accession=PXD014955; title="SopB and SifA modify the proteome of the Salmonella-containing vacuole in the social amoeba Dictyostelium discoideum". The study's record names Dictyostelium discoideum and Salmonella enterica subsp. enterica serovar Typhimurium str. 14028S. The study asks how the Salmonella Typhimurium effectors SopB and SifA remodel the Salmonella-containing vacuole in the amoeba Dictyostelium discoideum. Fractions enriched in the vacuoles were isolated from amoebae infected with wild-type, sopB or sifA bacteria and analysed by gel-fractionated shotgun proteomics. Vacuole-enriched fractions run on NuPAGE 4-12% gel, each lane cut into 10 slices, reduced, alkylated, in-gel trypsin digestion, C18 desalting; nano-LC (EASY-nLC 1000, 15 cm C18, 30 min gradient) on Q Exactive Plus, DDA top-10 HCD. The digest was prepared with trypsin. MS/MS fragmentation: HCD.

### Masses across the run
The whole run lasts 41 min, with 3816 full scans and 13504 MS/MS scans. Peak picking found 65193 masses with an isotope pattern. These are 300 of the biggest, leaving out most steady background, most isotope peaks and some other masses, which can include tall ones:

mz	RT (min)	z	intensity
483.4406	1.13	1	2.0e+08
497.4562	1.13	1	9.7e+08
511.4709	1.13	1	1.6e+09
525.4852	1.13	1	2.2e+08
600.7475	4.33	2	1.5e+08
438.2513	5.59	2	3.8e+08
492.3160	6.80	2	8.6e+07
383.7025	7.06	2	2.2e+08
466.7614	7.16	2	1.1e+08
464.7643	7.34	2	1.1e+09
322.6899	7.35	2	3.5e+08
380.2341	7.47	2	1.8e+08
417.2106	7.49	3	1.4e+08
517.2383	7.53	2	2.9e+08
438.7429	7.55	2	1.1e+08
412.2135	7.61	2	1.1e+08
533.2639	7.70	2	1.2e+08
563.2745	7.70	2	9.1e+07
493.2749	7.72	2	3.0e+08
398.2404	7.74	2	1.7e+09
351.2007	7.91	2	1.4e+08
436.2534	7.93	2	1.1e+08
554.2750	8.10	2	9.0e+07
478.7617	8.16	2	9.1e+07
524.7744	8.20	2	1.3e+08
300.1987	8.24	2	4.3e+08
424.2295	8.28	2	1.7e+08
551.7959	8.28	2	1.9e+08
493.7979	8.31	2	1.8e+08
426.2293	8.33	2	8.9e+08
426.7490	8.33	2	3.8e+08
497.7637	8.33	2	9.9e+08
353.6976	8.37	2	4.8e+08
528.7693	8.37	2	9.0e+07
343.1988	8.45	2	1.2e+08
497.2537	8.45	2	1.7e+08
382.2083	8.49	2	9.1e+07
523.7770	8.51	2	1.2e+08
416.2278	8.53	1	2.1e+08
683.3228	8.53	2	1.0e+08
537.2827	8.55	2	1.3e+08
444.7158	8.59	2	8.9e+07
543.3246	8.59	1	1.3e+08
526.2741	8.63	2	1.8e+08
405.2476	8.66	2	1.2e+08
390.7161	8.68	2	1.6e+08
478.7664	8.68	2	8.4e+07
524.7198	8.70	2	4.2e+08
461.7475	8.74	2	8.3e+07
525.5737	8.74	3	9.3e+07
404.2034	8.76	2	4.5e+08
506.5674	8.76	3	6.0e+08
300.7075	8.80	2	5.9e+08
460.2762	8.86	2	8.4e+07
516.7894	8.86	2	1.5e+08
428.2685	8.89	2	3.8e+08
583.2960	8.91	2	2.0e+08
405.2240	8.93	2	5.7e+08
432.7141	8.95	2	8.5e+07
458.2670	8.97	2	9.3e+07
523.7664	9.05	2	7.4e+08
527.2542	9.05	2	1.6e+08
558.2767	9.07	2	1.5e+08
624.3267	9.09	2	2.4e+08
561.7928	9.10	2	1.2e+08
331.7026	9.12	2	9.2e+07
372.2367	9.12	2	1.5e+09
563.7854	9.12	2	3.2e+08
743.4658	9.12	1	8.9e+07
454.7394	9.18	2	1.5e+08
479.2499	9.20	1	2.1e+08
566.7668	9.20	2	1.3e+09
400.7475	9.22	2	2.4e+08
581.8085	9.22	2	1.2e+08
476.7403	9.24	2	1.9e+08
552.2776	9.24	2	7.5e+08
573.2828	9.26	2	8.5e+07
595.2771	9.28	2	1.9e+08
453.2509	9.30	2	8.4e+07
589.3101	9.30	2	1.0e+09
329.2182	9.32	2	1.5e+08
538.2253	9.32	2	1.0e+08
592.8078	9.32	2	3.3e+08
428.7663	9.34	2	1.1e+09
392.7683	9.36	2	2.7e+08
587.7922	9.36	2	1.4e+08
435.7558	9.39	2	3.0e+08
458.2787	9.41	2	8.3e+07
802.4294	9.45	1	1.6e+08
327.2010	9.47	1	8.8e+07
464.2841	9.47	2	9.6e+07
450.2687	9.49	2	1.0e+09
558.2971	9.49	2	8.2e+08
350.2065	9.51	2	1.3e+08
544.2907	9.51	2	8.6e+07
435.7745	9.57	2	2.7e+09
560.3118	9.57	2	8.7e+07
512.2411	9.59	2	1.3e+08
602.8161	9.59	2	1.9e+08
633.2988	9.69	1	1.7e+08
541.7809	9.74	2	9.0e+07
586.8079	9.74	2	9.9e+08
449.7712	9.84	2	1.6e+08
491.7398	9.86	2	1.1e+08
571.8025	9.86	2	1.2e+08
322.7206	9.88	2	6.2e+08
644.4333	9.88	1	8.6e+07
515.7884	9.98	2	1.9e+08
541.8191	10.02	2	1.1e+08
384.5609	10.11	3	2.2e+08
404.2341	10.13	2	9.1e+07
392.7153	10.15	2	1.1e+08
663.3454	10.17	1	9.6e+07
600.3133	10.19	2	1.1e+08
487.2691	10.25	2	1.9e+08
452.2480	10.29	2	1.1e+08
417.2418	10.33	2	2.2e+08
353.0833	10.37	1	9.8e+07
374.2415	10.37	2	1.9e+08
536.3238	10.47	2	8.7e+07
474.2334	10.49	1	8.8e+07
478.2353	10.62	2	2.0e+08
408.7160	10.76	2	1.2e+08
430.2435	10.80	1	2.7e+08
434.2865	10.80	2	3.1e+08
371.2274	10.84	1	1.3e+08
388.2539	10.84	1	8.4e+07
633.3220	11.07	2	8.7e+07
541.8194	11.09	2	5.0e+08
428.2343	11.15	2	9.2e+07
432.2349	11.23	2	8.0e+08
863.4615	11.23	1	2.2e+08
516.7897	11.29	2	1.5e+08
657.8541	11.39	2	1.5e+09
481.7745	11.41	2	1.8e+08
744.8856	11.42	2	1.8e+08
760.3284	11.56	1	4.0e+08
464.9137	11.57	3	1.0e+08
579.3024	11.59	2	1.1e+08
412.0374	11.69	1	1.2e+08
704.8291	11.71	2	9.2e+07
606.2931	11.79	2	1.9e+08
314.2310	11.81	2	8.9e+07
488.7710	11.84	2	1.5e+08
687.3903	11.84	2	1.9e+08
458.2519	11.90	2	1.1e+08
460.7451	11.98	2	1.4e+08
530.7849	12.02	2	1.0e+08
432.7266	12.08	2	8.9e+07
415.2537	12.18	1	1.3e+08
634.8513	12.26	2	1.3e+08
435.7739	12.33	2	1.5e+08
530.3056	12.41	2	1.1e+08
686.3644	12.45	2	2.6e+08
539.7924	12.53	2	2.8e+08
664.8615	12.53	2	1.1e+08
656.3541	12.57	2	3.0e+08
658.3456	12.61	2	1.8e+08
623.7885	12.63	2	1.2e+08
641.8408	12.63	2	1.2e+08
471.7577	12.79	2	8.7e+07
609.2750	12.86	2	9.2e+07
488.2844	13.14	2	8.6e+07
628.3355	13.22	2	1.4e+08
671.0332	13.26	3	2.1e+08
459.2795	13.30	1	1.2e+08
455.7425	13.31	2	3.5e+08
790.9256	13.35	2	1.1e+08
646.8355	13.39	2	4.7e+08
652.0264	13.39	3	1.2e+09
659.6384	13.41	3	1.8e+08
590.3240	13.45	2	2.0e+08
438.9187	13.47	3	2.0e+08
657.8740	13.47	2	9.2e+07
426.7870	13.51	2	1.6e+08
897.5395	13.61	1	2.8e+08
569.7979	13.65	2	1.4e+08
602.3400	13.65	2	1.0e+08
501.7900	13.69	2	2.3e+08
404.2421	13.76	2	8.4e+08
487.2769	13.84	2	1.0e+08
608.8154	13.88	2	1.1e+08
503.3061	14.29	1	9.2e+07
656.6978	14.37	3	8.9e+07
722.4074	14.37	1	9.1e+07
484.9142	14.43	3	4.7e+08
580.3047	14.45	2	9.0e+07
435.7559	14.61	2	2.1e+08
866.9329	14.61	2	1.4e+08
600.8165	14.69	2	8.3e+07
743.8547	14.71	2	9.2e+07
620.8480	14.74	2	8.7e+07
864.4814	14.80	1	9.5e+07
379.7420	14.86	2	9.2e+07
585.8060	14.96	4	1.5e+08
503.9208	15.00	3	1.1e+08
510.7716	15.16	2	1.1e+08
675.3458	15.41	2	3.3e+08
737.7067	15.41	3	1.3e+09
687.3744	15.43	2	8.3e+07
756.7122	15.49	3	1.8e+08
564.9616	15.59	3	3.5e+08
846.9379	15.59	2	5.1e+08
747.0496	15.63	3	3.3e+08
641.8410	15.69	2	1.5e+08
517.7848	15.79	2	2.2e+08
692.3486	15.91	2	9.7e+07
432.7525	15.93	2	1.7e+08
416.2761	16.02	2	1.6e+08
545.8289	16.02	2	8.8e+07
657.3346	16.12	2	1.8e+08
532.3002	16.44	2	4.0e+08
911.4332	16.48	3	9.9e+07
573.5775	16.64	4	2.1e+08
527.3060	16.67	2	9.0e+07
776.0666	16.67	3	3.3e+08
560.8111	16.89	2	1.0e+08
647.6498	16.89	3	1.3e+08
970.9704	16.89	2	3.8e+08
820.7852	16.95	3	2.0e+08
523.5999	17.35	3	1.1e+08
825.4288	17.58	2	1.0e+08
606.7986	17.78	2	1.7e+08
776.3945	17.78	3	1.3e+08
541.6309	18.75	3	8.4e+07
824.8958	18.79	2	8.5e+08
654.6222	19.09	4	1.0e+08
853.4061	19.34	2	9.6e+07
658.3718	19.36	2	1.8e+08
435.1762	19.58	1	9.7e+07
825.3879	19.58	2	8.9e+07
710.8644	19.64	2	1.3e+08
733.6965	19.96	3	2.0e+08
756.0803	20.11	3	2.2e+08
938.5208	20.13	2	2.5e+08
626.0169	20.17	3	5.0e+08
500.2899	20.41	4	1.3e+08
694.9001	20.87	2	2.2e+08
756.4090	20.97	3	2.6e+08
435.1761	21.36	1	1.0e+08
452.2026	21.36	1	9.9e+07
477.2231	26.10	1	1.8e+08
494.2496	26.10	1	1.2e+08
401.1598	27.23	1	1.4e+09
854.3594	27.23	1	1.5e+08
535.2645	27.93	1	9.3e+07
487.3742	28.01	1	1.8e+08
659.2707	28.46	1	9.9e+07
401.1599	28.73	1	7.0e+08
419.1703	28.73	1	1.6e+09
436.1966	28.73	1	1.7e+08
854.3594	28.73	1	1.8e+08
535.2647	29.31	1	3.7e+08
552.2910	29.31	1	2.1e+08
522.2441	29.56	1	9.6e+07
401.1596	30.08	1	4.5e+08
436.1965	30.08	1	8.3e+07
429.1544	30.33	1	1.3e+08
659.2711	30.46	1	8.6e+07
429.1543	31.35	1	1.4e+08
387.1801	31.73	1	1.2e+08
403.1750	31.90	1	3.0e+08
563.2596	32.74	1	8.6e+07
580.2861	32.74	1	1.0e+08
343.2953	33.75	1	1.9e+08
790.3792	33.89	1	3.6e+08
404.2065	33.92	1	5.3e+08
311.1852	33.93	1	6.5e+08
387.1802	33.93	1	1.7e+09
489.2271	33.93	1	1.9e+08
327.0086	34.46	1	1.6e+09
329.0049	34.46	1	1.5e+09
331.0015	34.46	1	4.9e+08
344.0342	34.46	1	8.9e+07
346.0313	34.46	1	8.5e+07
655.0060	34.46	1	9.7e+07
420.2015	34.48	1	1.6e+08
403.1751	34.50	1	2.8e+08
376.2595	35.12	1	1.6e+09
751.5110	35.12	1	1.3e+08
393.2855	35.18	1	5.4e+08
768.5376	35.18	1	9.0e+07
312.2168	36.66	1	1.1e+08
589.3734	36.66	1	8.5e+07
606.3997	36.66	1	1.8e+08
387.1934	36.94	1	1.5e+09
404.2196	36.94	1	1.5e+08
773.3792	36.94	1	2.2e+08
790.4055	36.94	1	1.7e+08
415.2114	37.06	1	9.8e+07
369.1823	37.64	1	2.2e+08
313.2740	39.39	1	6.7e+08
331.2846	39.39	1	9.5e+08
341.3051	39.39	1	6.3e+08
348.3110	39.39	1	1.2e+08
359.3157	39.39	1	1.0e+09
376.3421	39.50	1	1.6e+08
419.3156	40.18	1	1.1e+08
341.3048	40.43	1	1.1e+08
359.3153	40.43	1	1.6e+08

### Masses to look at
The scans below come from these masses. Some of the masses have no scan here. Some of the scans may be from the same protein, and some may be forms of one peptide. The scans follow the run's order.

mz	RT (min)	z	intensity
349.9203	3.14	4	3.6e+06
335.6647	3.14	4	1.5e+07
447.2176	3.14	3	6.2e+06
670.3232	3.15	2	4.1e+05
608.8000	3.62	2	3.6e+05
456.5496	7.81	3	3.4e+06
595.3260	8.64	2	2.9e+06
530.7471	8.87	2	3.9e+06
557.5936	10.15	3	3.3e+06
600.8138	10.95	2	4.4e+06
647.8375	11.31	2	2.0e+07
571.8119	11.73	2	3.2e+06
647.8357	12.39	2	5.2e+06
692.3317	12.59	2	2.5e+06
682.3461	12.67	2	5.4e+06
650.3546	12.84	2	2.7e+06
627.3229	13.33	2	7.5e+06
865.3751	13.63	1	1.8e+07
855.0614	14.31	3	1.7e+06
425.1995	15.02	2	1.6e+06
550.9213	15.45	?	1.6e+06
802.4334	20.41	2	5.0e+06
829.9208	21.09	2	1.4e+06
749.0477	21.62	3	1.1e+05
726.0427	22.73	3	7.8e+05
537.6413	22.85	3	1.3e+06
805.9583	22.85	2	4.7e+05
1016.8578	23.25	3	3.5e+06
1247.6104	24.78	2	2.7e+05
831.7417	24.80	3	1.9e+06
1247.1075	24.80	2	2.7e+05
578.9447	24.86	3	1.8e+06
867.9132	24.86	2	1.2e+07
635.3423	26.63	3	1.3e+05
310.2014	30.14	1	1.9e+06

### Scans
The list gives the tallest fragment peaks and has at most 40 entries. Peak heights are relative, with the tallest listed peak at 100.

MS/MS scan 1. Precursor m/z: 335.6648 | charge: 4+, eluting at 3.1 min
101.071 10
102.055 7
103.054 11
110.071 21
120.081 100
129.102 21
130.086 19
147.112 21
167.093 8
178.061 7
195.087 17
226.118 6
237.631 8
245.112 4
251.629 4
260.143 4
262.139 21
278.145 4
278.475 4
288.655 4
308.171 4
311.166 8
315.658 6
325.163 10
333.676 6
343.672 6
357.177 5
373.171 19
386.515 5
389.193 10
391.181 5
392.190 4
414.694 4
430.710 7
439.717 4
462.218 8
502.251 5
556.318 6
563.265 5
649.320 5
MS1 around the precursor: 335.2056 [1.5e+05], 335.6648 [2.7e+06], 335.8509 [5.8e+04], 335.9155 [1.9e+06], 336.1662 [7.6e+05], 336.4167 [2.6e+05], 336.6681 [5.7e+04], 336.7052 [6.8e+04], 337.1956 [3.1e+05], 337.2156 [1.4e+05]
Peak labels: 101.071: immonium Q | 102.055: immonium E | 110.071: immonium H | 120.081: immonium F | 129.102: y1-H2O | 130.086: y1-NH3 | 147.112: y1 | 167.093: internal GH-CO | 195.087: internal GH | 245.112: y2-NH3 | 262.139: y2 | 308.171: internal HGL | 325.163: b6++ | 373.171: y3-H2O | 389.193: b7++ | 391.181: y3 | 414.694: y7++ | 430.710: b8-H2O++ | 439.717: b8++ | 462.218: y4 | 563.265: y5 | 649.320: b6
Putative peptide: FGHGLHQTAEDK
Est. probability: 0.99
Lower-ranked matches: n/a
Protein: Large ribosomal subunit protein uL3 (rpl3, P34113)

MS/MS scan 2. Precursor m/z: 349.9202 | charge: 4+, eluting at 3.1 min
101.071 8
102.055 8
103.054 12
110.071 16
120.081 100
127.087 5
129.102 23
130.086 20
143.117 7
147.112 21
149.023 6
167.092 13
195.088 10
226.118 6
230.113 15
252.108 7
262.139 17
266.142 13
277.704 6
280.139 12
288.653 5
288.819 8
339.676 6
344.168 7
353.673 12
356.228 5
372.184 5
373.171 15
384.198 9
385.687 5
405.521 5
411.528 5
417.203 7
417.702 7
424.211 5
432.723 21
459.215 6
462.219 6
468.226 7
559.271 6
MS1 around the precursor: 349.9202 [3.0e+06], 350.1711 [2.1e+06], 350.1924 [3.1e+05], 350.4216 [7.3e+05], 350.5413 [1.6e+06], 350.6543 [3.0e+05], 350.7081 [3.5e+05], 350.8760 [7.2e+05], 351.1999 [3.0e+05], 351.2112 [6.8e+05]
Peak labels: 101.071: immonium Q | 102.055: immonium E | 110.071: immonium H | 120.081: immonium F | 129.102: y1-H2O | 130.086: y1-NH3 | 147.112: y1 | 167.092: internal GH-CO | 195.088: internal GH | 230.113: internal QT | 252.108: internal GHG | 262.139: y2 | 353.673: b6++ | 373.171: y3-H2O | 417.702: b7++ | 462.219: y4 | 468.226: b8++
Putative peptide: [+57.0215]-FGHGLHQTAEDK
Est. probability: 0.40
Lower-ranked matches: FGHGLH[+57.0215]QTAEDK - 0.15; FGH[+57.0215]GLHQTAEDK - 0.15; other - 0.30
Protein: Large ribosomal subunit protein uL3 (rpl3, P34113), if the peptide is right

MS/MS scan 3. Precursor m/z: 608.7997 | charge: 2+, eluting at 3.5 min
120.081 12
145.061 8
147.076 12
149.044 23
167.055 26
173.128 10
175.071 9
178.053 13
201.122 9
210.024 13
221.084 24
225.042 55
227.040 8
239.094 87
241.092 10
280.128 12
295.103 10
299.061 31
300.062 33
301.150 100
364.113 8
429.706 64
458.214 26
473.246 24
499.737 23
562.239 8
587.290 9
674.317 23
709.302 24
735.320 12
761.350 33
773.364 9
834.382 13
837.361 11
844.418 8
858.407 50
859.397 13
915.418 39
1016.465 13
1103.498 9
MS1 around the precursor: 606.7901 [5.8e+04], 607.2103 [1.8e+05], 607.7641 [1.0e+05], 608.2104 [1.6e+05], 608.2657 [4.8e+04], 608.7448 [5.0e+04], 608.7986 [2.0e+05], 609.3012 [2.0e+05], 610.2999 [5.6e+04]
Peak labels: 173.128: a2 | 201.122: b2 | 429.706: y8++ | 458.214: y9++ | 473.246: y4 | 499.737: y10-H2O++ | 587.290: y5 | 674.317: y6 | 761.350: y7 | 858.407: y8 | 915.418: y9 | 1016.465: y10 | 1103.498: y11
Putative peptide: ISTGPSSNPNSR
Est. probability: 0.99
Lower-ranked matches: n/a
Protein: Uncharacterized protein (DDB_G0290177, Q54GG6)

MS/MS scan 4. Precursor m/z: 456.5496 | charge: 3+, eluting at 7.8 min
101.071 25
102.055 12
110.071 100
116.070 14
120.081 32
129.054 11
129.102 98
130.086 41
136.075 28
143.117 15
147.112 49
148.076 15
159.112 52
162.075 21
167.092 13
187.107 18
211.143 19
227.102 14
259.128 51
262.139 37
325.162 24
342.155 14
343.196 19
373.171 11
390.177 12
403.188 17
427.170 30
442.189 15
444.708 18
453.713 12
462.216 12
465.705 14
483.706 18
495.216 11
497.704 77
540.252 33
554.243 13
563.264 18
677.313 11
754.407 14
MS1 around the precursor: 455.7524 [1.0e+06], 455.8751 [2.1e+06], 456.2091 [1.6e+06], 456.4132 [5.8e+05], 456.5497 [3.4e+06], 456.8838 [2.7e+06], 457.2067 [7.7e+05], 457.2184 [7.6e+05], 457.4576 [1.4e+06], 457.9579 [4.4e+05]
Compared with scan 1, the neutral mass is about 28.00 Da heavier. The peaks in common include scan 1's y1, y2, y4 and y5. Shifted by that mass, divided by the ion's charge: scan 1's b6 to 677.313, b7++ to 403.188, b8++ to 453.713.
Peak labels: 101.071: immonium Q | 102.055: immonium E | 110.071: immonium H | 120.081: immonium F | 129.102: y1-H2O | 130.086: y1-NH3 | 147.112: y1 | 148.076: a1 | 262.139: y2 | 342.155: a3 | 373.171: y3-H2O | 403.188: b7++ | 427.170: b4 | 444.708: b8-H2O++ | 453.713: b8++ | 462.216: y4 | 540.252: b5 | 563.264: y5 | 677.313: b6
Putative peptide: [+27.9949]-FGHGLHQTAEDK
Est. probability: 0.75
Lower-ranked matches: other - 0.25
Protein: Large ribosomal subunit protein uL3 (rpl3, P34113), if the peptide is right

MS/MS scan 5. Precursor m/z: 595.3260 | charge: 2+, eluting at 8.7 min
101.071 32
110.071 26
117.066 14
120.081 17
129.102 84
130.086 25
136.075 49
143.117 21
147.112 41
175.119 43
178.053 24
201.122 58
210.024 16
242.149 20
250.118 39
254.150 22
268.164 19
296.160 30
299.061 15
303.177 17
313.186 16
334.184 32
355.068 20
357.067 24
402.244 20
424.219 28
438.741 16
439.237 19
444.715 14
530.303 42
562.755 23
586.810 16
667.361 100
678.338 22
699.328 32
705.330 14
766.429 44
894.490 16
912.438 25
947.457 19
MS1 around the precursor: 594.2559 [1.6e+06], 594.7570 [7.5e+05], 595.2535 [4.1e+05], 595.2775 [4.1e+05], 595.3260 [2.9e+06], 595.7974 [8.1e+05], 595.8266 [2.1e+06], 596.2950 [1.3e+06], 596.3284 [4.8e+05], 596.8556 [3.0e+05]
Peak labels: 101.071: immonium Q | 110.071: immonium H | 175.119: y1 | 268.164: a3 | 296.160: b3 | 303.177: y2 | 313.186: internal AIQ | 334.184: y5++ | 402.244: y3 | 424.219: b4 | 439.237: y7-NH3++ | 530.303: y4 | 586.810: p-NH3++ | 667.361: y5 | 766.429: y6 | 894.490: y7
Putative peptide: [-17.0265]-QAIQVHQVQR
Est. probability: 0.99
Lower-ranked matches: n/a
Protein: R3H domain-containing protein (DDB_G0287869, Q54JZ9)

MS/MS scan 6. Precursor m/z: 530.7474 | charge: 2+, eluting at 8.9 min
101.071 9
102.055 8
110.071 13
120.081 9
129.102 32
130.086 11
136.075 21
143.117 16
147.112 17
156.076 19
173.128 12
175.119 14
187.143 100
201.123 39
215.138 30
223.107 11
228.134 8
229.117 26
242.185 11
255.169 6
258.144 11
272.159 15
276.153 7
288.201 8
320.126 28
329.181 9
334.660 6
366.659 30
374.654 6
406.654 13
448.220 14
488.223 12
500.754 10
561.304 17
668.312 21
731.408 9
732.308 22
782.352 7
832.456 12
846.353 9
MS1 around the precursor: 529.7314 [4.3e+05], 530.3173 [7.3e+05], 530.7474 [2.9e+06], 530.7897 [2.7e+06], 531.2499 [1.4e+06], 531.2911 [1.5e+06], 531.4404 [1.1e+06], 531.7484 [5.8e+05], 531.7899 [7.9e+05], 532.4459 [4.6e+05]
Peak labels: 110.071: immonium H | 120.081: immonium F | 156.076: y1 | 187.143: a2 | 215.138: b2 | 329.181: b3 | 334.660: y7-CH4SO++ | 366.659: y7++ | 488.223: y5 | 668.312: y7-CH4SO | 732.308: y7 | 782.352: y8-CH4SO | 846.353: y8
Putative peptide: TINPM[+15.9949]GGFAH
Est. probability: 0.65
Lower-ranked matches: other - 0.35
Protein: Large ribosomal subunit protein uL3 (rpl3, P34113), if the peptide is right

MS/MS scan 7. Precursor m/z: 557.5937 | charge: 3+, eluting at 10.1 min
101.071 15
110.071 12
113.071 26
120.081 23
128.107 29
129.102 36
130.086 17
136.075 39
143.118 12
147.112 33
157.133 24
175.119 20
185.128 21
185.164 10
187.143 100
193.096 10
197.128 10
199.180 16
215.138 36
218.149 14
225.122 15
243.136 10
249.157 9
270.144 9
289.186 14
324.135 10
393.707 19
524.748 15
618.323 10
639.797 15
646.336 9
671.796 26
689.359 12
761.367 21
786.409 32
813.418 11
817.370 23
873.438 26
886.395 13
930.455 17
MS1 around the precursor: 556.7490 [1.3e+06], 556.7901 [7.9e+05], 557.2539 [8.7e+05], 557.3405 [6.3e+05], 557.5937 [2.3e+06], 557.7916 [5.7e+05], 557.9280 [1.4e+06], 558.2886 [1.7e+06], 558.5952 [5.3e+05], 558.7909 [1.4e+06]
Peak labels: 110.071: immonium H | 120.081: immonium F | 129.102: y1-H2O | 130.086: y1-NH3 | 136.075: immonium Y | 147.112: y1 | 187.143: a2 | 197.128: b2-H2O | 215.138: b2 | 639.797: y12-CH4SO++ | 671.796: y12++
Putative peptide: TINPM[+31.9898]GGFAHYGM[+15.9949]VK
Est. probability: 0.35
Lower-ranked matches: other - 0.65
Protein: Large ribosomal subunit protein uL3 (rpl3, P34113), if the peptide is right

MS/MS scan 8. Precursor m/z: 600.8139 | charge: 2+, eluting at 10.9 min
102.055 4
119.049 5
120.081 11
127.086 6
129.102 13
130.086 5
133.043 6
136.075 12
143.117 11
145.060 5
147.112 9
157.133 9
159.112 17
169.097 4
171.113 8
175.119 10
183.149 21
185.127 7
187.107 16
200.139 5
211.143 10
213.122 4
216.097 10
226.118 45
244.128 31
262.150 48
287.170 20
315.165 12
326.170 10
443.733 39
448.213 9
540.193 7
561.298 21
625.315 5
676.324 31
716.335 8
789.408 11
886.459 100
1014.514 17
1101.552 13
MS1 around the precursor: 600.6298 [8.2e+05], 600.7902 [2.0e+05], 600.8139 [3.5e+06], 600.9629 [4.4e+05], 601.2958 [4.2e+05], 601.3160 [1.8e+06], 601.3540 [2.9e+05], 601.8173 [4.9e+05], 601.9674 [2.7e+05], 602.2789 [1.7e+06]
Peak labels: 145.060: internal SG | 157.133: internal LA-CO | 159.112: a2 | 169.097: b2-H2O | 175.119: y1 | 183.149: internal PI-CO | 185.127: internal LA | 187.107: b2 | 211.143: internal PI | 216.097: internal SGA | 226.118: b3-H2O | 244.128: b3 | 262.150: y2 | 287.170: a4 | 315.165: b4 | 326.170: internal PID | 443.733: y8++ | 448.213: y4 | 561.298: y5 | 625.315: internal PIDLAD | 676.324: y6 | 789.408: y7 | 886.459: y8 | 1014.514: y10 | 1101.552: y11
Putative peptide: VSGAPIDLADSR
Est. probability: 0.99
Lower-ranked matches: n/a
Protein: Uncharacterized protein (DDB_G0290177, Q54GG6)

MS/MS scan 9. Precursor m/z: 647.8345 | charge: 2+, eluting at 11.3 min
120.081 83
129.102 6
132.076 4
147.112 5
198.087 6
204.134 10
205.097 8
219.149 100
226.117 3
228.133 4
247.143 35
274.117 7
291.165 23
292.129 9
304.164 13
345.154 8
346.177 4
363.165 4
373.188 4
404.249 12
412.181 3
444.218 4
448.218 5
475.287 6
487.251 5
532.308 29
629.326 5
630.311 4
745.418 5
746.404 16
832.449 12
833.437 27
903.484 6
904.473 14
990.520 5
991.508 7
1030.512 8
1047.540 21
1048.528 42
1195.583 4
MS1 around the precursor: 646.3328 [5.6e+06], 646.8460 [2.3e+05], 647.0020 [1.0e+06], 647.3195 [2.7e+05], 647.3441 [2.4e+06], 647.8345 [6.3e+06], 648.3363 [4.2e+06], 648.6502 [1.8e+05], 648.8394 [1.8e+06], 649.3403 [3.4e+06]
Peak labels: 120.081: immonium F | 129.102: y1-H2O | 147.112: y1 | 204.134: y2 | 205.097: internal FG | 219.149: a2 | 247.143: b2 | 274.117: internal FGS-H2O | 291.165: y3 | 292.129: internal FGS | 304.164: b3 | 363.165: internal FGSA | 373.188: b4-H2O | 404.249: y4 | 444.218: b5-H2O | 475.287: y5 | 487.251: y11-H2O++ | 532.308: y6 | 629.326: y7-H2O | 630.311: y7-NH3 | 746.404: y8 | 833.437: y9 | 904.473: y10 | 991.508: y11 | 1030.512: y12-H2O | 1048.528: y12 | 1195.583: y13
Putative peptide: VFGSASVN[+0.9840]GALSGK
Est. probability: 0.95
Lower-ranked matches: n/a
Protein: Uncharacterized protein (DDB_G0290177, Q54GG6)

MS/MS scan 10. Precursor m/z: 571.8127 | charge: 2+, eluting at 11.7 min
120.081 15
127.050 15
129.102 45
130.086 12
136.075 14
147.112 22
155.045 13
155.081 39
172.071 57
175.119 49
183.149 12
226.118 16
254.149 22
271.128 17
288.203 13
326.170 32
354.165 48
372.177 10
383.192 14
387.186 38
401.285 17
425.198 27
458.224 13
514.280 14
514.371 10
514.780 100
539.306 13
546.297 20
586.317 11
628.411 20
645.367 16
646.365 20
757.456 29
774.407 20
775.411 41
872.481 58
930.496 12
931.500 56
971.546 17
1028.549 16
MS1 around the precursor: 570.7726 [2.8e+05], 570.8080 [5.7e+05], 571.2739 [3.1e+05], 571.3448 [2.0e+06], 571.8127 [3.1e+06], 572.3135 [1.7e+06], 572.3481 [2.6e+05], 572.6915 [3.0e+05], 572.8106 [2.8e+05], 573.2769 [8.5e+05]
Peak labels: 155.045: b2-NH3 | 172.071: b2 | 175.119: y1 | 288.203: y2 | 401.285: y3 | 514.371: y4 | 628.411: y5 | 757.456: y6 | 872.481: y7 | 971.546: y8
Putative peptide: GNVDENIILR
Est. probability: 0.99
Lower-ranked matches: n/a
Protein: Guanine nucleotide-binding protein-like 3 homolog (gnl3, Q54KS4)

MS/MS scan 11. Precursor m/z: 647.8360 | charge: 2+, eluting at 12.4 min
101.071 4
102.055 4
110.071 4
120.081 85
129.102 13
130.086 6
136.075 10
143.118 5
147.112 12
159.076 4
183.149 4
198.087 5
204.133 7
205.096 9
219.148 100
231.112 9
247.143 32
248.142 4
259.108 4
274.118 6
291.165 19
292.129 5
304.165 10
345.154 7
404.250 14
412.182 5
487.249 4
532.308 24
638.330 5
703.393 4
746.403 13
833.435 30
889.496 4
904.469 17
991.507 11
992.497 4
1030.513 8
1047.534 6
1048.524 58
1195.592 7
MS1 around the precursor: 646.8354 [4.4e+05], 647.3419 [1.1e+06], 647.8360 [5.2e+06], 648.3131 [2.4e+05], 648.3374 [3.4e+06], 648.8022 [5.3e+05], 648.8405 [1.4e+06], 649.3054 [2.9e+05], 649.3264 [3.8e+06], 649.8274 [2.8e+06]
The same precursor as scan 9. Recurring here: scan 9's y4, y6, y8, y9, y10, y11, y12 and y13.
Peak labels: 120.081: immonium F | 129.102: y1-H2O | 130.086: y1-NH3 | 147.112: y1 | 159.076: internal SA | 204.133: y2 | 205.096: internal FG | 219.148: a2 | 247.143: b2 | 274.118: internal FGS-H2O | 291.165: y3 | 292.129: internal FGS | 304.165: b3 | 404.250: y4 | 487.249: y11-H2O++ | 532.308: y6 | 746.403: y8 | 833.435: y9 | 904.469: y10 | 991.507: y11 | 1030.513: y12-H2O | 1048.524: y12 | 1195.592: y13
Putative peptide: VFGSASVN[+0.9840]GALSGK
Est. probability: 0.98
Lower-ranked matches: n/a
Protein: Uncharacterized protein (DDB_G0290177, Q54GG6)

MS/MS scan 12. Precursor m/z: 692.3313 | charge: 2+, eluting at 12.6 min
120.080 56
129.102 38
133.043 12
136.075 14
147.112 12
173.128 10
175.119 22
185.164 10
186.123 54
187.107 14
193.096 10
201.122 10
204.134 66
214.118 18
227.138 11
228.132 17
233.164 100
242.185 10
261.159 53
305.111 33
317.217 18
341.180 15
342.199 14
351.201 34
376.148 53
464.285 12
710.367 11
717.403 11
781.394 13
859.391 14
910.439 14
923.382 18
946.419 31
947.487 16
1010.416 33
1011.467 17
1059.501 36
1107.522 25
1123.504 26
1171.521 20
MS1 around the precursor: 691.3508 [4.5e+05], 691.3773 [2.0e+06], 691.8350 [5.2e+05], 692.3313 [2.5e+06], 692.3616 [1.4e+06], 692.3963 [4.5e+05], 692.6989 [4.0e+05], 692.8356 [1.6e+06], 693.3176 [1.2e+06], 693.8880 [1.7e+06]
Peak labels: 120.080: immonium F | 175.119: y1 | 233.164: a2 | 261.159: b2 | 859.391: y8-CH4SO | 923.382: y8 | 946.419: y9-CH4SO | 1010.416: y9 | 1059.501: y10-CH4SO | 1123.504: y10
Putative peptide: FILSGSDDM[+15.9949]NIR
Est. probability: 0.90
Lower-ranked matches: n/a
Protein: DDB1- and CUL4-associated factor 13 (wdsof1, Q7KWL3)

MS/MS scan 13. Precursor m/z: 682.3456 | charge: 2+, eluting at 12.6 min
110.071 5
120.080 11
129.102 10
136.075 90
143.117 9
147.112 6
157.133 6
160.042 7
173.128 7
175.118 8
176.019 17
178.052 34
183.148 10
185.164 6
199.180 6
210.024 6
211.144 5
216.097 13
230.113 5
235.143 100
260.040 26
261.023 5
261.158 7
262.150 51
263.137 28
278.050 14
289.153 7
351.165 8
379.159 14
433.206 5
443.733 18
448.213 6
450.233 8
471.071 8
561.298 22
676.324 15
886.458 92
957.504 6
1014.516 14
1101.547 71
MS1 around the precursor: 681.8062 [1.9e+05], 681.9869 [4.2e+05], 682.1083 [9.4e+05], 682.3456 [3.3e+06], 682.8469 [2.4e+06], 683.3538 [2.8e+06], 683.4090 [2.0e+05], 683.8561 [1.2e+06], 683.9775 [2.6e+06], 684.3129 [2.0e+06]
Compared with scan 8, this peptide measures about 163.06 Da heavier. Recurring here: that scan's y2, y4, y5, y6, y8, y8++, y10 and y11.
Peak labels: 136.075: immonium Y | 175.118: y1 | 183.148: internal PI-CO | 211.144: internal PI | 216.097: internal SGA | 235.143: a2 | 262.150: y2 | 263.137: b2 | 443.733: y8++ | 448.213: y4 | 561.298: y5 | 676.324: y6 | 886.458: y8 | 957.504: y9 | 1014.516: y10 | 1101.547: y11
Putative peptide: YVSGAPIDLADSR
Est. probability: 0.99
Lower-ranked matches: n/a
Protein: Uncharacterized protein (DDB_G0290177, Q54GG6)

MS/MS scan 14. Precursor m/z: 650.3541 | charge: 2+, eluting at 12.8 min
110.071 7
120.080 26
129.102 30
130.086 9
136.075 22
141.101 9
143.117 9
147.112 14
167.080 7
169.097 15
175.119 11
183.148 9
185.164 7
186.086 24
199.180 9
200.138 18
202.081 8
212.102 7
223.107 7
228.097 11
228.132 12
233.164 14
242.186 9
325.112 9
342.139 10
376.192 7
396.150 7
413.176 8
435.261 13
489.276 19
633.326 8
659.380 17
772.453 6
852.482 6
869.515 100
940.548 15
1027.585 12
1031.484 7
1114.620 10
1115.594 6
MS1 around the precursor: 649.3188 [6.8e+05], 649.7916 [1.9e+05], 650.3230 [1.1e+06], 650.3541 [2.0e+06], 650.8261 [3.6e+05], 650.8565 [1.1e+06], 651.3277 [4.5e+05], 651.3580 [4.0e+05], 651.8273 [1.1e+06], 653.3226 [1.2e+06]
Peak labels: 141.101: internal AP-CO | 169.097: internal AP | 175.119: y1 | 186.086: b2 | 202.081: internal NS | 342.139: b4-H2O | 376.192: y3 | 413.176: b5-H2O | 435.261: y8++ | 489.276: y4 | 659.380: y6 | 852.482: y8-NH3 | 869.515: y8 | 940.548: y9 | 1027.585: y10 | 1114.620: y11
Putative peptide: ANSSAPLGILSNR
Est. probability: 0.99
Lower-ranked matches: n/a
Protein: DDB1- and CUL4-associated factor 13 (wdsof1, Q7KWL3)

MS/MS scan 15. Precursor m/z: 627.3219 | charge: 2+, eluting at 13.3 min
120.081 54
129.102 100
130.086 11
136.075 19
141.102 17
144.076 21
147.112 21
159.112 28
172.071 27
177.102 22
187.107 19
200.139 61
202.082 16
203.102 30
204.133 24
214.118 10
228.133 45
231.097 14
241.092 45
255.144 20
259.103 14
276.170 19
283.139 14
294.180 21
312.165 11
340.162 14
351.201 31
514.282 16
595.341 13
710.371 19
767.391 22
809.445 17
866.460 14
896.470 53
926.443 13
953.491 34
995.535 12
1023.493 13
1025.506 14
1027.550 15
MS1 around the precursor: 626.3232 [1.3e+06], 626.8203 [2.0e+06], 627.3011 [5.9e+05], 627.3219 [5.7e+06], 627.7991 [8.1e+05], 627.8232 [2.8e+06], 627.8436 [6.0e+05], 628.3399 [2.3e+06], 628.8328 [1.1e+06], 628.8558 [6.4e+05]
Peak labels: -
Putative peptide: unknown

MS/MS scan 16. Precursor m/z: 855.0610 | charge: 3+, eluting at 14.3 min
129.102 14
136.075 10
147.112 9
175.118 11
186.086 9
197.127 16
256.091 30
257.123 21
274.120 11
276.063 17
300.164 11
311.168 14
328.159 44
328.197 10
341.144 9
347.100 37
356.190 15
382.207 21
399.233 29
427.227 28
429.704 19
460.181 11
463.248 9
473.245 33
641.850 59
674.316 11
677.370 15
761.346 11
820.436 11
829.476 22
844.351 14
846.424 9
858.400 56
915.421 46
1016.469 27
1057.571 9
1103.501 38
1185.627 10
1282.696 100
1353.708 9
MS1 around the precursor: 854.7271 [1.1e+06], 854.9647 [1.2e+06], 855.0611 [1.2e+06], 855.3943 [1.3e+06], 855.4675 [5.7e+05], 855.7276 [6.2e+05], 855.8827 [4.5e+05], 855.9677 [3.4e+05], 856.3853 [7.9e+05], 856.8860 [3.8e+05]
Peak labels: 175.118: y1 | 276.063: b2 | 347.100: b3 | 356.190: internal AING | 429.704: y8++ | 460.181: b4 | 473.245: y4 | 674.316: y6 | 761.346: y7 | 844.351: b8 | 858.400: y8 | 915.421: y9 | 1016.469: y10 | 1103.501: y11
Putative peptide: DC[+57.0215]AINGNVITAGC[+57.0215]ISTGPSSNPNSR via the M+1 peak
Est. probability: 0.99
Lower-ranked matches: n/a
Protein: Uncharacterized protein (DDB_G0290177, Q54GG6)

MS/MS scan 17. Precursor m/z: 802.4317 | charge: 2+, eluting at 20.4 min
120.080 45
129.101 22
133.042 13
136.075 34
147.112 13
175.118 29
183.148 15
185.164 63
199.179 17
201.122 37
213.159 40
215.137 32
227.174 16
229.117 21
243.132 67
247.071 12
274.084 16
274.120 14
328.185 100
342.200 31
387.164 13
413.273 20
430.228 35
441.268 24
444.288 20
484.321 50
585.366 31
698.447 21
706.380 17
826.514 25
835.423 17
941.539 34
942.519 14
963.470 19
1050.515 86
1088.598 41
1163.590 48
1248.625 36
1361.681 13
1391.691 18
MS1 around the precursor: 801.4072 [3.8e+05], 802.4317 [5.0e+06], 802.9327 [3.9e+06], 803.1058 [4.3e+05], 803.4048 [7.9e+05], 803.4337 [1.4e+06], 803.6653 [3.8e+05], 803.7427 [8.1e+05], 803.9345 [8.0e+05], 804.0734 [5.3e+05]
Peak labels: 120.080: immonium F | 133.042: immonium C(cam) | 175.118: y1 | 215.137: a2 | 243.132: b2 | 484.321: y4 | 585.366: y5 | 698.447: y6 | 826.514: y7 | 941.539: y8 | 1088.598: y9 | 1248.625: y10
Putative peptide: LEIC[+57.0215]FDQLTPVIR
Est. probability: 0.99
Lower-ranked matches: n/a
Protein: V-type proton ATPase subunit E (vatE, O00780)

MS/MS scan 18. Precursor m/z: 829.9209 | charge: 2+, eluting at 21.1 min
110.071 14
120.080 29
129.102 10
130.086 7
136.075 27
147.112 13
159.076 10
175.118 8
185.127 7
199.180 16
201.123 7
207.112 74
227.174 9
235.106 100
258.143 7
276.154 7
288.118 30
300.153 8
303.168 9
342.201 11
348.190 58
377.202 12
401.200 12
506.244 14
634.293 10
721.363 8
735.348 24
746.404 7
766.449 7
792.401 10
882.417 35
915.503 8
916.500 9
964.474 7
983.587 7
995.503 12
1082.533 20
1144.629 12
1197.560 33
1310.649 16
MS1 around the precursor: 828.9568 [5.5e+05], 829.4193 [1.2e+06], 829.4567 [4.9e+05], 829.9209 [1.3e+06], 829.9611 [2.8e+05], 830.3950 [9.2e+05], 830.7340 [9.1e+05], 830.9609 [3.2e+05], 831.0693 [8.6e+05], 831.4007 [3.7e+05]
Peak labels: 120.080: immonium F | 129.102: y1-H2O | 130.086: y1-NH3 | 147.112: y1 | 199.180: internal LL-CO | 201.123: internal SL | 207.112: a2 | 227.174: internal LL | 235.106: b2 | 258.143: y2-H2O | 276.154: y2 | 342.201: internal LLD | 348.190: b3 | 377.202: y3 | 506.244: y4 | 735.348: y6 | 882.417: y7 | 995.503: y8 | 1082.533: y9 | 1197.560: y10 | 1310.649: y11
Putative peptide: SFLLDSLFTQETEK via the M+1 peak
Est. probability: 0.99
Lower-ranked matches: n/a
Protein: R3H domain-containing protein (DDB_G0287869, Q54JZ9)

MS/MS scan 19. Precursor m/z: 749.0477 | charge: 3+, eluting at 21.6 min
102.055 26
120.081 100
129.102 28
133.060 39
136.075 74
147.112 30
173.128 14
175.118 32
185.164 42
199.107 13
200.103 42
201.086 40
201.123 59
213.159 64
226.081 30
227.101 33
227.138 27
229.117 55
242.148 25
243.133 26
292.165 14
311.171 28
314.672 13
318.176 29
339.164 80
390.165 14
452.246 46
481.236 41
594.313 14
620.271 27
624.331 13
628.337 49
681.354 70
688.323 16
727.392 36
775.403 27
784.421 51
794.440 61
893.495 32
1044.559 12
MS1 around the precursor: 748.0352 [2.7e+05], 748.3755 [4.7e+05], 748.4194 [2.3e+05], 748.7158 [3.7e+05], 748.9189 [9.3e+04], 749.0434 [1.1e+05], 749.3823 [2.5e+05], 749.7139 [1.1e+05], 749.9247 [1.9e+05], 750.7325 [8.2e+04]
Peak labels: 102.055: immonium E | 120.081: immonium F | 129.102: y1-H2O | 136.075: immonium Y | 147.112: y1 | 201.123: a2 | 229.117: b2 | 318.176: y3 | 390.165: internal PEY | 481.236: y4 | 594.313: y5 | 681.354: y6 | 794.440: y7 | 893.495: y8
Putative peptide: LDLPEYTFNQEVISIYNGK via the M+2 peak
Est. probability: 0.90
Lower-ranked matches: n/a
Protein: DDB1- and CUL4-associated factor 13 (wdsof1, Q7KWL3)

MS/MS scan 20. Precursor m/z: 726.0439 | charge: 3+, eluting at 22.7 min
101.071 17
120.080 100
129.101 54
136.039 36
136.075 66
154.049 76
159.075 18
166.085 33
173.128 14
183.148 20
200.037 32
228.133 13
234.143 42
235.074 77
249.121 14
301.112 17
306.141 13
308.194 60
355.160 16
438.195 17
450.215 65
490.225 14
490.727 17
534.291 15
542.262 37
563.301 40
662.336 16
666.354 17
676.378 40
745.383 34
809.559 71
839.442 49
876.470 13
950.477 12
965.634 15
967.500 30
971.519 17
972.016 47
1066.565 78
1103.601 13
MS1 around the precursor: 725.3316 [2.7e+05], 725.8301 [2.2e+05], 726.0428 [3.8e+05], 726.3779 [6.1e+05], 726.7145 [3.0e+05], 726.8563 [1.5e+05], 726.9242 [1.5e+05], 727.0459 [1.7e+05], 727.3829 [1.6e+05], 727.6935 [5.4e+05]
Peak labels: 101.071: immonium Q | 129.101: y1-H2O | 136.075: immonium Y | 228.133: internal VQ | 234.143: y2 | 235.074: b2 | 308.194: internal PPL | 355.160: internal PEQ | 450.215: y4 | 534.291: internal PPLPE | 542.262: b5 | 563.301: y5 | 676.378: y6 | 839.442: y7 | 950.477: y8-NH3 | 967.500: y8 | 971.519: y17++ | 1066.565: y9
Putative peptide: SM[+15.9949]PPLPEQTIVQYLISESK
Est. probability: 0.99
Lower-ranked matches: n/a
Protein: R3H domain-containing protein (DDB_G0287869, Q54JZ9)

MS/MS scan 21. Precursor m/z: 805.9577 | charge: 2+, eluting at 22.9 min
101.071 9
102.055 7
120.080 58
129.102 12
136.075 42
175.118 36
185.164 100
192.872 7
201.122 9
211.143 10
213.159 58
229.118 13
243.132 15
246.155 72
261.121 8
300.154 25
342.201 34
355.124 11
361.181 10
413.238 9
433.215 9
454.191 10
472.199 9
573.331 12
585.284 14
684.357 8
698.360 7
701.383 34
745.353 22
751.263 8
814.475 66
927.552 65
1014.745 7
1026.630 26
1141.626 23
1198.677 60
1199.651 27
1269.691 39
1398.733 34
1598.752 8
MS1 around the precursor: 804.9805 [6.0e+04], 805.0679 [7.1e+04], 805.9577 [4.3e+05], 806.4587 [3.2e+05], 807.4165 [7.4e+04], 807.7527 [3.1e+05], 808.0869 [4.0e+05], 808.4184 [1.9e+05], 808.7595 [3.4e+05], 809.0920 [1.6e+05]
Peak labels: 101.071: immonium Q | 102.055: immonium E | 175.118: y1 | 185.164: a2 | 201.122: internal LD-CO | 213.159: b2 | 229.118: internal LD | 243.132: internal IE | 246.155: y2 | 300.154: internal LDA | 342.201: b3 | 361.181: y3 | 413.238: b4 | 573.331: y5 | 585.284: b6 | 684.357: b7 | 701.383: y6 | 814.475: y7 | 927.552: y8 | 1026.630: y9 | 1198.677: y11
Putative peptide: VIEAGDVILQVLDAR
Est. probability: 0.99
Lower-ranked matches: n/a
Protein: Guanine nucleotide-binding protein-like 3 homolog (gnl3, Q54KS4)

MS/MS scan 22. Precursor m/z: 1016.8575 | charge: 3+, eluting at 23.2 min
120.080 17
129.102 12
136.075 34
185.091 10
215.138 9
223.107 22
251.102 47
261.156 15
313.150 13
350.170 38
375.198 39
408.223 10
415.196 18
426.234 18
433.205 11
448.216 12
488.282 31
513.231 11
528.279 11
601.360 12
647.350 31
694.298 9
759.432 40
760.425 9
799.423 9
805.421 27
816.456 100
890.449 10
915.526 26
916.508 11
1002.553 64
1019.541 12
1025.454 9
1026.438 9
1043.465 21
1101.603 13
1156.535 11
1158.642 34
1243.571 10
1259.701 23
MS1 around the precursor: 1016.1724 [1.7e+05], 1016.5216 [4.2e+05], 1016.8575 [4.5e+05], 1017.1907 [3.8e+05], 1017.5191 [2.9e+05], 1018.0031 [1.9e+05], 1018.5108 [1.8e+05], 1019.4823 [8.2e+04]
Peak labels: 120.080: immonium F | 129.102: y1-H2O | 136.075: immonium Y | 185.091: internal SP | 215.138: internal TL | 223.107: a2 | 251.102: b2 | 261.156: y3 | 350.170: b3 | 375.198: y4 | 433.205: internal PSFT | 488.282: y5 | 513.231: b4 | 601.360: y6 | 759.432: y8 | 799.423: y9-NH3 | 816.456: y9 | 915.526: y10 | 1002.553: y11 | 1025.454: b9-H2O | 1026.438: b9-NH3 | 1043.465: b9 | 1156.535: b10 | 1158.642: y13 | 1243.571: b11 | 1259.701: y14
Putative peptide: SYVYTDSNILSPSFTLTGVSVGGTILNGGK via the M+1 peak
Est. probability: 0.99
Lower-ranked matches: n/a
Protein: Uncharacterized protein (DDB_G0290177, Q54GG6)

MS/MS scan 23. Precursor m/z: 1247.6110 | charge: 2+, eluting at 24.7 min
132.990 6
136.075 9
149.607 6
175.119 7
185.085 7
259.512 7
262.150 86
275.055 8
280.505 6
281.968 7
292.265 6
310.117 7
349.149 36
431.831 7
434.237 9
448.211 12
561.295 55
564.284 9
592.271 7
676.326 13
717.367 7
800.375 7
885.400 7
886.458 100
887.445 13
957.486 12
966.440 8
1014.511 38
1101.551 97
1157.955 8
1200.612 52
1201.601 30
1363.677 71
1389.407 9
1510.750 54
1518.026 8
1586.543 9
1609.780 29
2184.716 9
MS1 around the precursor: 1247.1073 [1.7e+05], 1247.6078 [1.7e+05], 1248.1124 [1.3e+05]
Peak labels: 136.075: immonium Y | 175.119: y1 | 262.150: y2 | 349.149: b3 | 448.211: y4 | 561.295: y5 | 592.271: b5-NH3 | 676.326: y6 | 886.458: y8 | 957.486: y9 | 966.440: b8-NH3 | 1014.511: y10 | 1101.551: y11 | 1200.612: y12 | 1363.677: y13 | 1510.750: y14
Putative peptide: YANLFQM[+15.9949]VFYVSGAPIDLADSR via the M+1 peak
Est. probability: 0.99
Lower-ranked matches: n/a
Protein: Uncharacterized protein (DDB_G0290177, Q54GG6)

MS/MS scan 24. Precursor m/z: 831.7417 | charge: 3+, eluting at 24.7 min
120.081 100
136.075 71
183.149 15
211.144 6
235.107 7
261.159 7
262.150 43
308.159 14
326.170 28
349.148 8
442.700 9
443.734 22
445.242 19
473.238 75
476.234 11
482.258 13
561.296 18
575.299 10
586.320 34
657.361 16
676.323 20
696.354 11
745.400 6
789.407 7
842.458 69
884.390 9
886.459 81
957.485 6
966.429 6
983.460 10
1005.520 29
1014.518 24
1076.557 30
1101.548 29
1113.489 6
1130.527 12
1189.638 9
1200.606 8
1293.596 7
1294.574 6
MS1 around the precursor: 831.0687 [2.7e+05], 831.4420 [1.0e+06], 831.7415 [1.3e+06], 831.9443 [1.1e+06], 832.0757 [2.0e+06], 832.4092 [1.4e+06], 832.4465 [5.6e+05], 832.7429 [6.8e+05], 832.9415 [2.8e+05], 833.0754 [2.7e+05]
Relative to scan 13, the neutral mass is about 1129.53 Da heavier. Recurring here: scan 13's y2, y5, y6, y8, y8++, y10 and y11.
Peak labels: 120.081: immonium F | 136.075: immonium Y | 183.149: internal PI-CO | 211.144: internal PI | 235.107: b2 | 261.159: internal LF | 262.150: y2 | 326.170: internal PID | 349.148: b3 | 443.734: y8++ | 561.296: y5 | 676.323: y6 | 789.407: y7 | 884.390: b7 | 886.459: y8 | 966.429: b8-NH3 | 983.460: b8 | 1014.518: y10 | 1101.548: y11 | 1130.527: b9 | 1200.606: y12 | 1293.596: b10
Putative peptide: YANLFQM[+15.9949]VFYVSGAPIDLADSR
Est. probability: 0.99
Lower-ranked matches: n/a
Protein: Uncharacterized protein (DDB_G0290177, Q54GG6)

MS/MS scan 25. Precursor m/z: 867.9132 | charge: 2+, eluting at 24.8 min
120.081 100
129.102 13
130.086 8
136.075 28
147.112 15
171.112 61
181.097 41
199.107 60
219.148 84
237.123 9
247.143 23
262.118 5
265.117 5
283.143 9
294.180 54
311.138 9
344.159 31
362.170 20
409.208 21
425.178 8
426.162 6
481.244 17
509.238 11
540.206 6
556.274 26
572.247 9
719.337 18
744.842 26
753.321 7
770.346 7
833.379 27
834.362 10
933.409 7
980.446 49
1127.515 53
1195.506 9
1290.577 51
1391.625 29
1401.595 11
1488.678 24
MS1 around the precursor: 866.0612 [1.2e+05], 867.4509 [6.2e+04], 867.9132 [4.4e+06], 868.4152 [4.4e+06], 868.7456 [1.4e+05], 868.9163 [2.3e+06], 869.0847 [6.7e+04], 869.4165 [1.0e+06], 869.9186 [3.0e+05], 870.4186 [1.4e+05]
Peak labels: 120.081: immonium F | 129.102: y1-H2O | 130.086: y1-NH3 | 136.075: immonium Y | 147.112: y1 | 171.112: internal PT-CO | 181.097: internal PT-H2O | 199.107: internal PT | 219.148: a2 | 237.123: internal TY-CO | 247.143: b2 | 262.118: internal FN | 265.117: internal TY | 283.143: internal YF-CO | 294.180: y2 | 311.138: internal YF | 344.159: internal PTY-H2O | 362.170: internal PTY | 409.208: y3 | 425.178: internal FNY | 426.162: internal YFD | 509.238: internal FPTY | 540.206: internal NYFD | 556.274: y4 | 572.247: internal YFFN | 719.337: y5 | 744.842: y11++ | 770.346: internal PTYFFN | 833.379: y6 | 980.446: y7 | 1127.515: y8 | 1290.577: y9 | 1391.625: y10 | 1488.678: y11
Putative peptide: VFPTYFFNYFDFK
Est. probability: 0.99
Lower-ranked matches: n/a
Protein: Uncharacterized protein (DDB_G0290177, Q54GG6)

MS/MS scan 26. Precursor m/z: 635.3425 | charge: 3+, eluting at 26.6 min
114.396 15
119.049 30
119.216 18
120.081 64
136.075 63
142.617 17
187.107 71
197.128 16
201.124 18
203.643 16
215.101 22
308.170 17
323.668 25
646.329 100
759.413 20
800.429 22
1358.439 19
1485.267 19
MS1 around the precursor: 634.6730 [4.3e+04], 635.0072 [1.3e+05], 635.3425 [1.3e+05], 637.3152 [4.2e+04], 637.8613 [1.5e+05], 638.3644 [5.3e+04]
Peak labels: 187.107: b2 | 323.668: y5++ | 646.329: y5 | 759.413: y6
Putative peptide: SVVDTLRM[+15.9949]PQIELQEK via the M+2 peak
Est. probability: 0.35
Lower-ranked matches: other - 0.65
Protein: Protein pianissimo A (piaA, O77203), if the peptide is right

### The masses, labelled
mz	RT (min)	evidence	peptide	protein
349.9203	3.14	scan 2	[+57.0215]-FGHGLHQTAEDK (only a guess)	rpl3, if the peptide is right
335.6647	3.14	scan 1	FGHGLHQTAEDK	rpl3
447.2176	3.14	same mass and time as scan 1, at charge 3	FGHGLHQTAEDK	rpl3
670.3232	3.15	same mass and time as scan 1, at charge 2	FGHGLHQTAEDK	rpl3
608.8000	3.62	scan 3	ISTGPSSNPNSR	Uncharacterized protein (Q54GG6)
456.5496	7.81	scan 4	[+27.9949]-FGHGLHQTAEDK (uncertain)	rpl3, if the peptide is right
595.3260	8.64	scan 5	[-17.0265]-QAIQVHQVQR	R3H domain-containing protein (Q54JZ9)
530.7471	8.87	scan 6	TINPM[+15.9949]GGFAH (uncertain)	rpl3, if the peptide is right
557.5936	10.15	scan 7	TINPM[+31.9898]GGFAHYGM[+15.9949]VK (only a guess)	rpl3, if the peptide is right
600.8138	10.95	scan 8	VSGAPIDLADSR	Uncharacterized protein (Q54GG6)
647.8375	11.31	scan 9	VFGSASVN[+0.9840]GALSGK	Uncharacterized protein (Q54GG6)
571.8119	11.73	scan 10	GNVDENIILR	gnl3
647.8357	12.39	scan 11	VFGSASVN[+0.9840]GALSGK	Uncharacterized protein (Q54GG6)
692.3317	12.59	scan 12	FILSGSDDM[+15.9949]NIR	wdsof1
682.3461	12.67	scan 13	YVSGAPIDLADSR	Uncharacterized protein (Q54GG6)
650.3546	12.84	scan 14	ANSSAPLGILSNR	wdsof1
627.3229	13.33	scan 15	unassigned	-
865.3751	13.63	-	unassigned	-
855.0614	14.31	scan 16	DC[+57.0215]AINGNVITAGC[+57.0215]ISTGPSSNPNSR via the M+1 peak	Uncharacterized protein (Q54GG6)
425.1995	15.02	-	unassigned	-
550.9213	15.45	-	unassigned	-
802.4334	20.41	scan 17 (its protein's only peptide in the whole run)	LEIC[+57.0215]FDQLTPVIR	vatE (rests on one peptide)
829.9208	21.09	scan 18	SFLLDSLFTQETEK via the M+1 peak	R3H domain-containing protein (Q54JZ9)
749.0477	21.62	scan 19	LDLPEYTFNQEVISIYNGK via the M+2 peak	wdsof1
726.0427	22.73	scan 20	SM[+15.9949]PPLPEQTIVQYLISESK	R3H domain-containing protein (Q54JZ9)
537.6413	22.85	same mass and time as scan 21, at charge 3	VIEAGDVILQVLDAR	gnl3
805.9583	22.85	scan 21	VIEAGDVILQVLDAR	gnl3
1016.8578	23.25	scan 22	SYVYTDSNILSPSFTLTGVSVGGTILNGGK via the M+1 peak	Uncharacterized protein (Q54GG6)
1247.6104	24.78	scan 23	YANLFQM[+15.9949]VFYVSGAPIDLADSR via the M+1 peak	Uncharacterized protein (Q54GG6)
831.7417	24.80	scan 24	YANLFQM[+15.9949]VFYVSGAPIDLADSR	Uncharacterized protein (Q54GG6)
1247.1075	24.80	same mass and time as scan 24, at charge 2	YANLFQM[+15.9949]VFYVSGAPIDLADSR	Uncharacterized protein (Q54GG6)
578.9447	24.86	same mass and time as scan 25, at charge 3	VFPTYFFNYFDFK	Uncharacterized protein (Q54GG6)
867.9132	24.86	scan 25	VFPTYFFNYFDFK	Uncharacterized protein (Q54GG6)
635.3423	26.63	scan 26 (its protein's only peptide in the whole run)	SVVDTLRM[+15.9949]PQIELQEK via the M+2 peak (only a guess)	piaA, if the peptide is right (rests on one peptide)
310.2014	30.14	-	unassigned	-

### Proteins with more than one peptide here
- Scans 3, 8, 9, 11, 13, 16, 22, 23, 24 and 25: 8 peptides of Uncharacterized protein (DDB_G0290177, Q54GG6). These scans cover residues 43-72, 94-106, 189-210, 233-257 and 324-337 of its 389 residues.
- Scans 5, 18 and 20: 3 peptides of R3H domain-containing protein (DDB_G0287869, Q54JZ9). These scans cover residues 177-190, 254-272 and 274-283 of its 315 residues.
- Scans 10 and 21: 2 peptides of Guanine nucleotide-binding protein-like 3 homolog (gnl3, Q54KS4). These scans cover residues 141-155 and 323-332 of its 615 residues.
- Scans 12, 14 and 19: 3 peptides of DDB1- and CUL4-associated factor 13 (wdsof1, Q7KWL3). These scans cover residues 138-156, 340-351 and 355-367 of its 445 residues.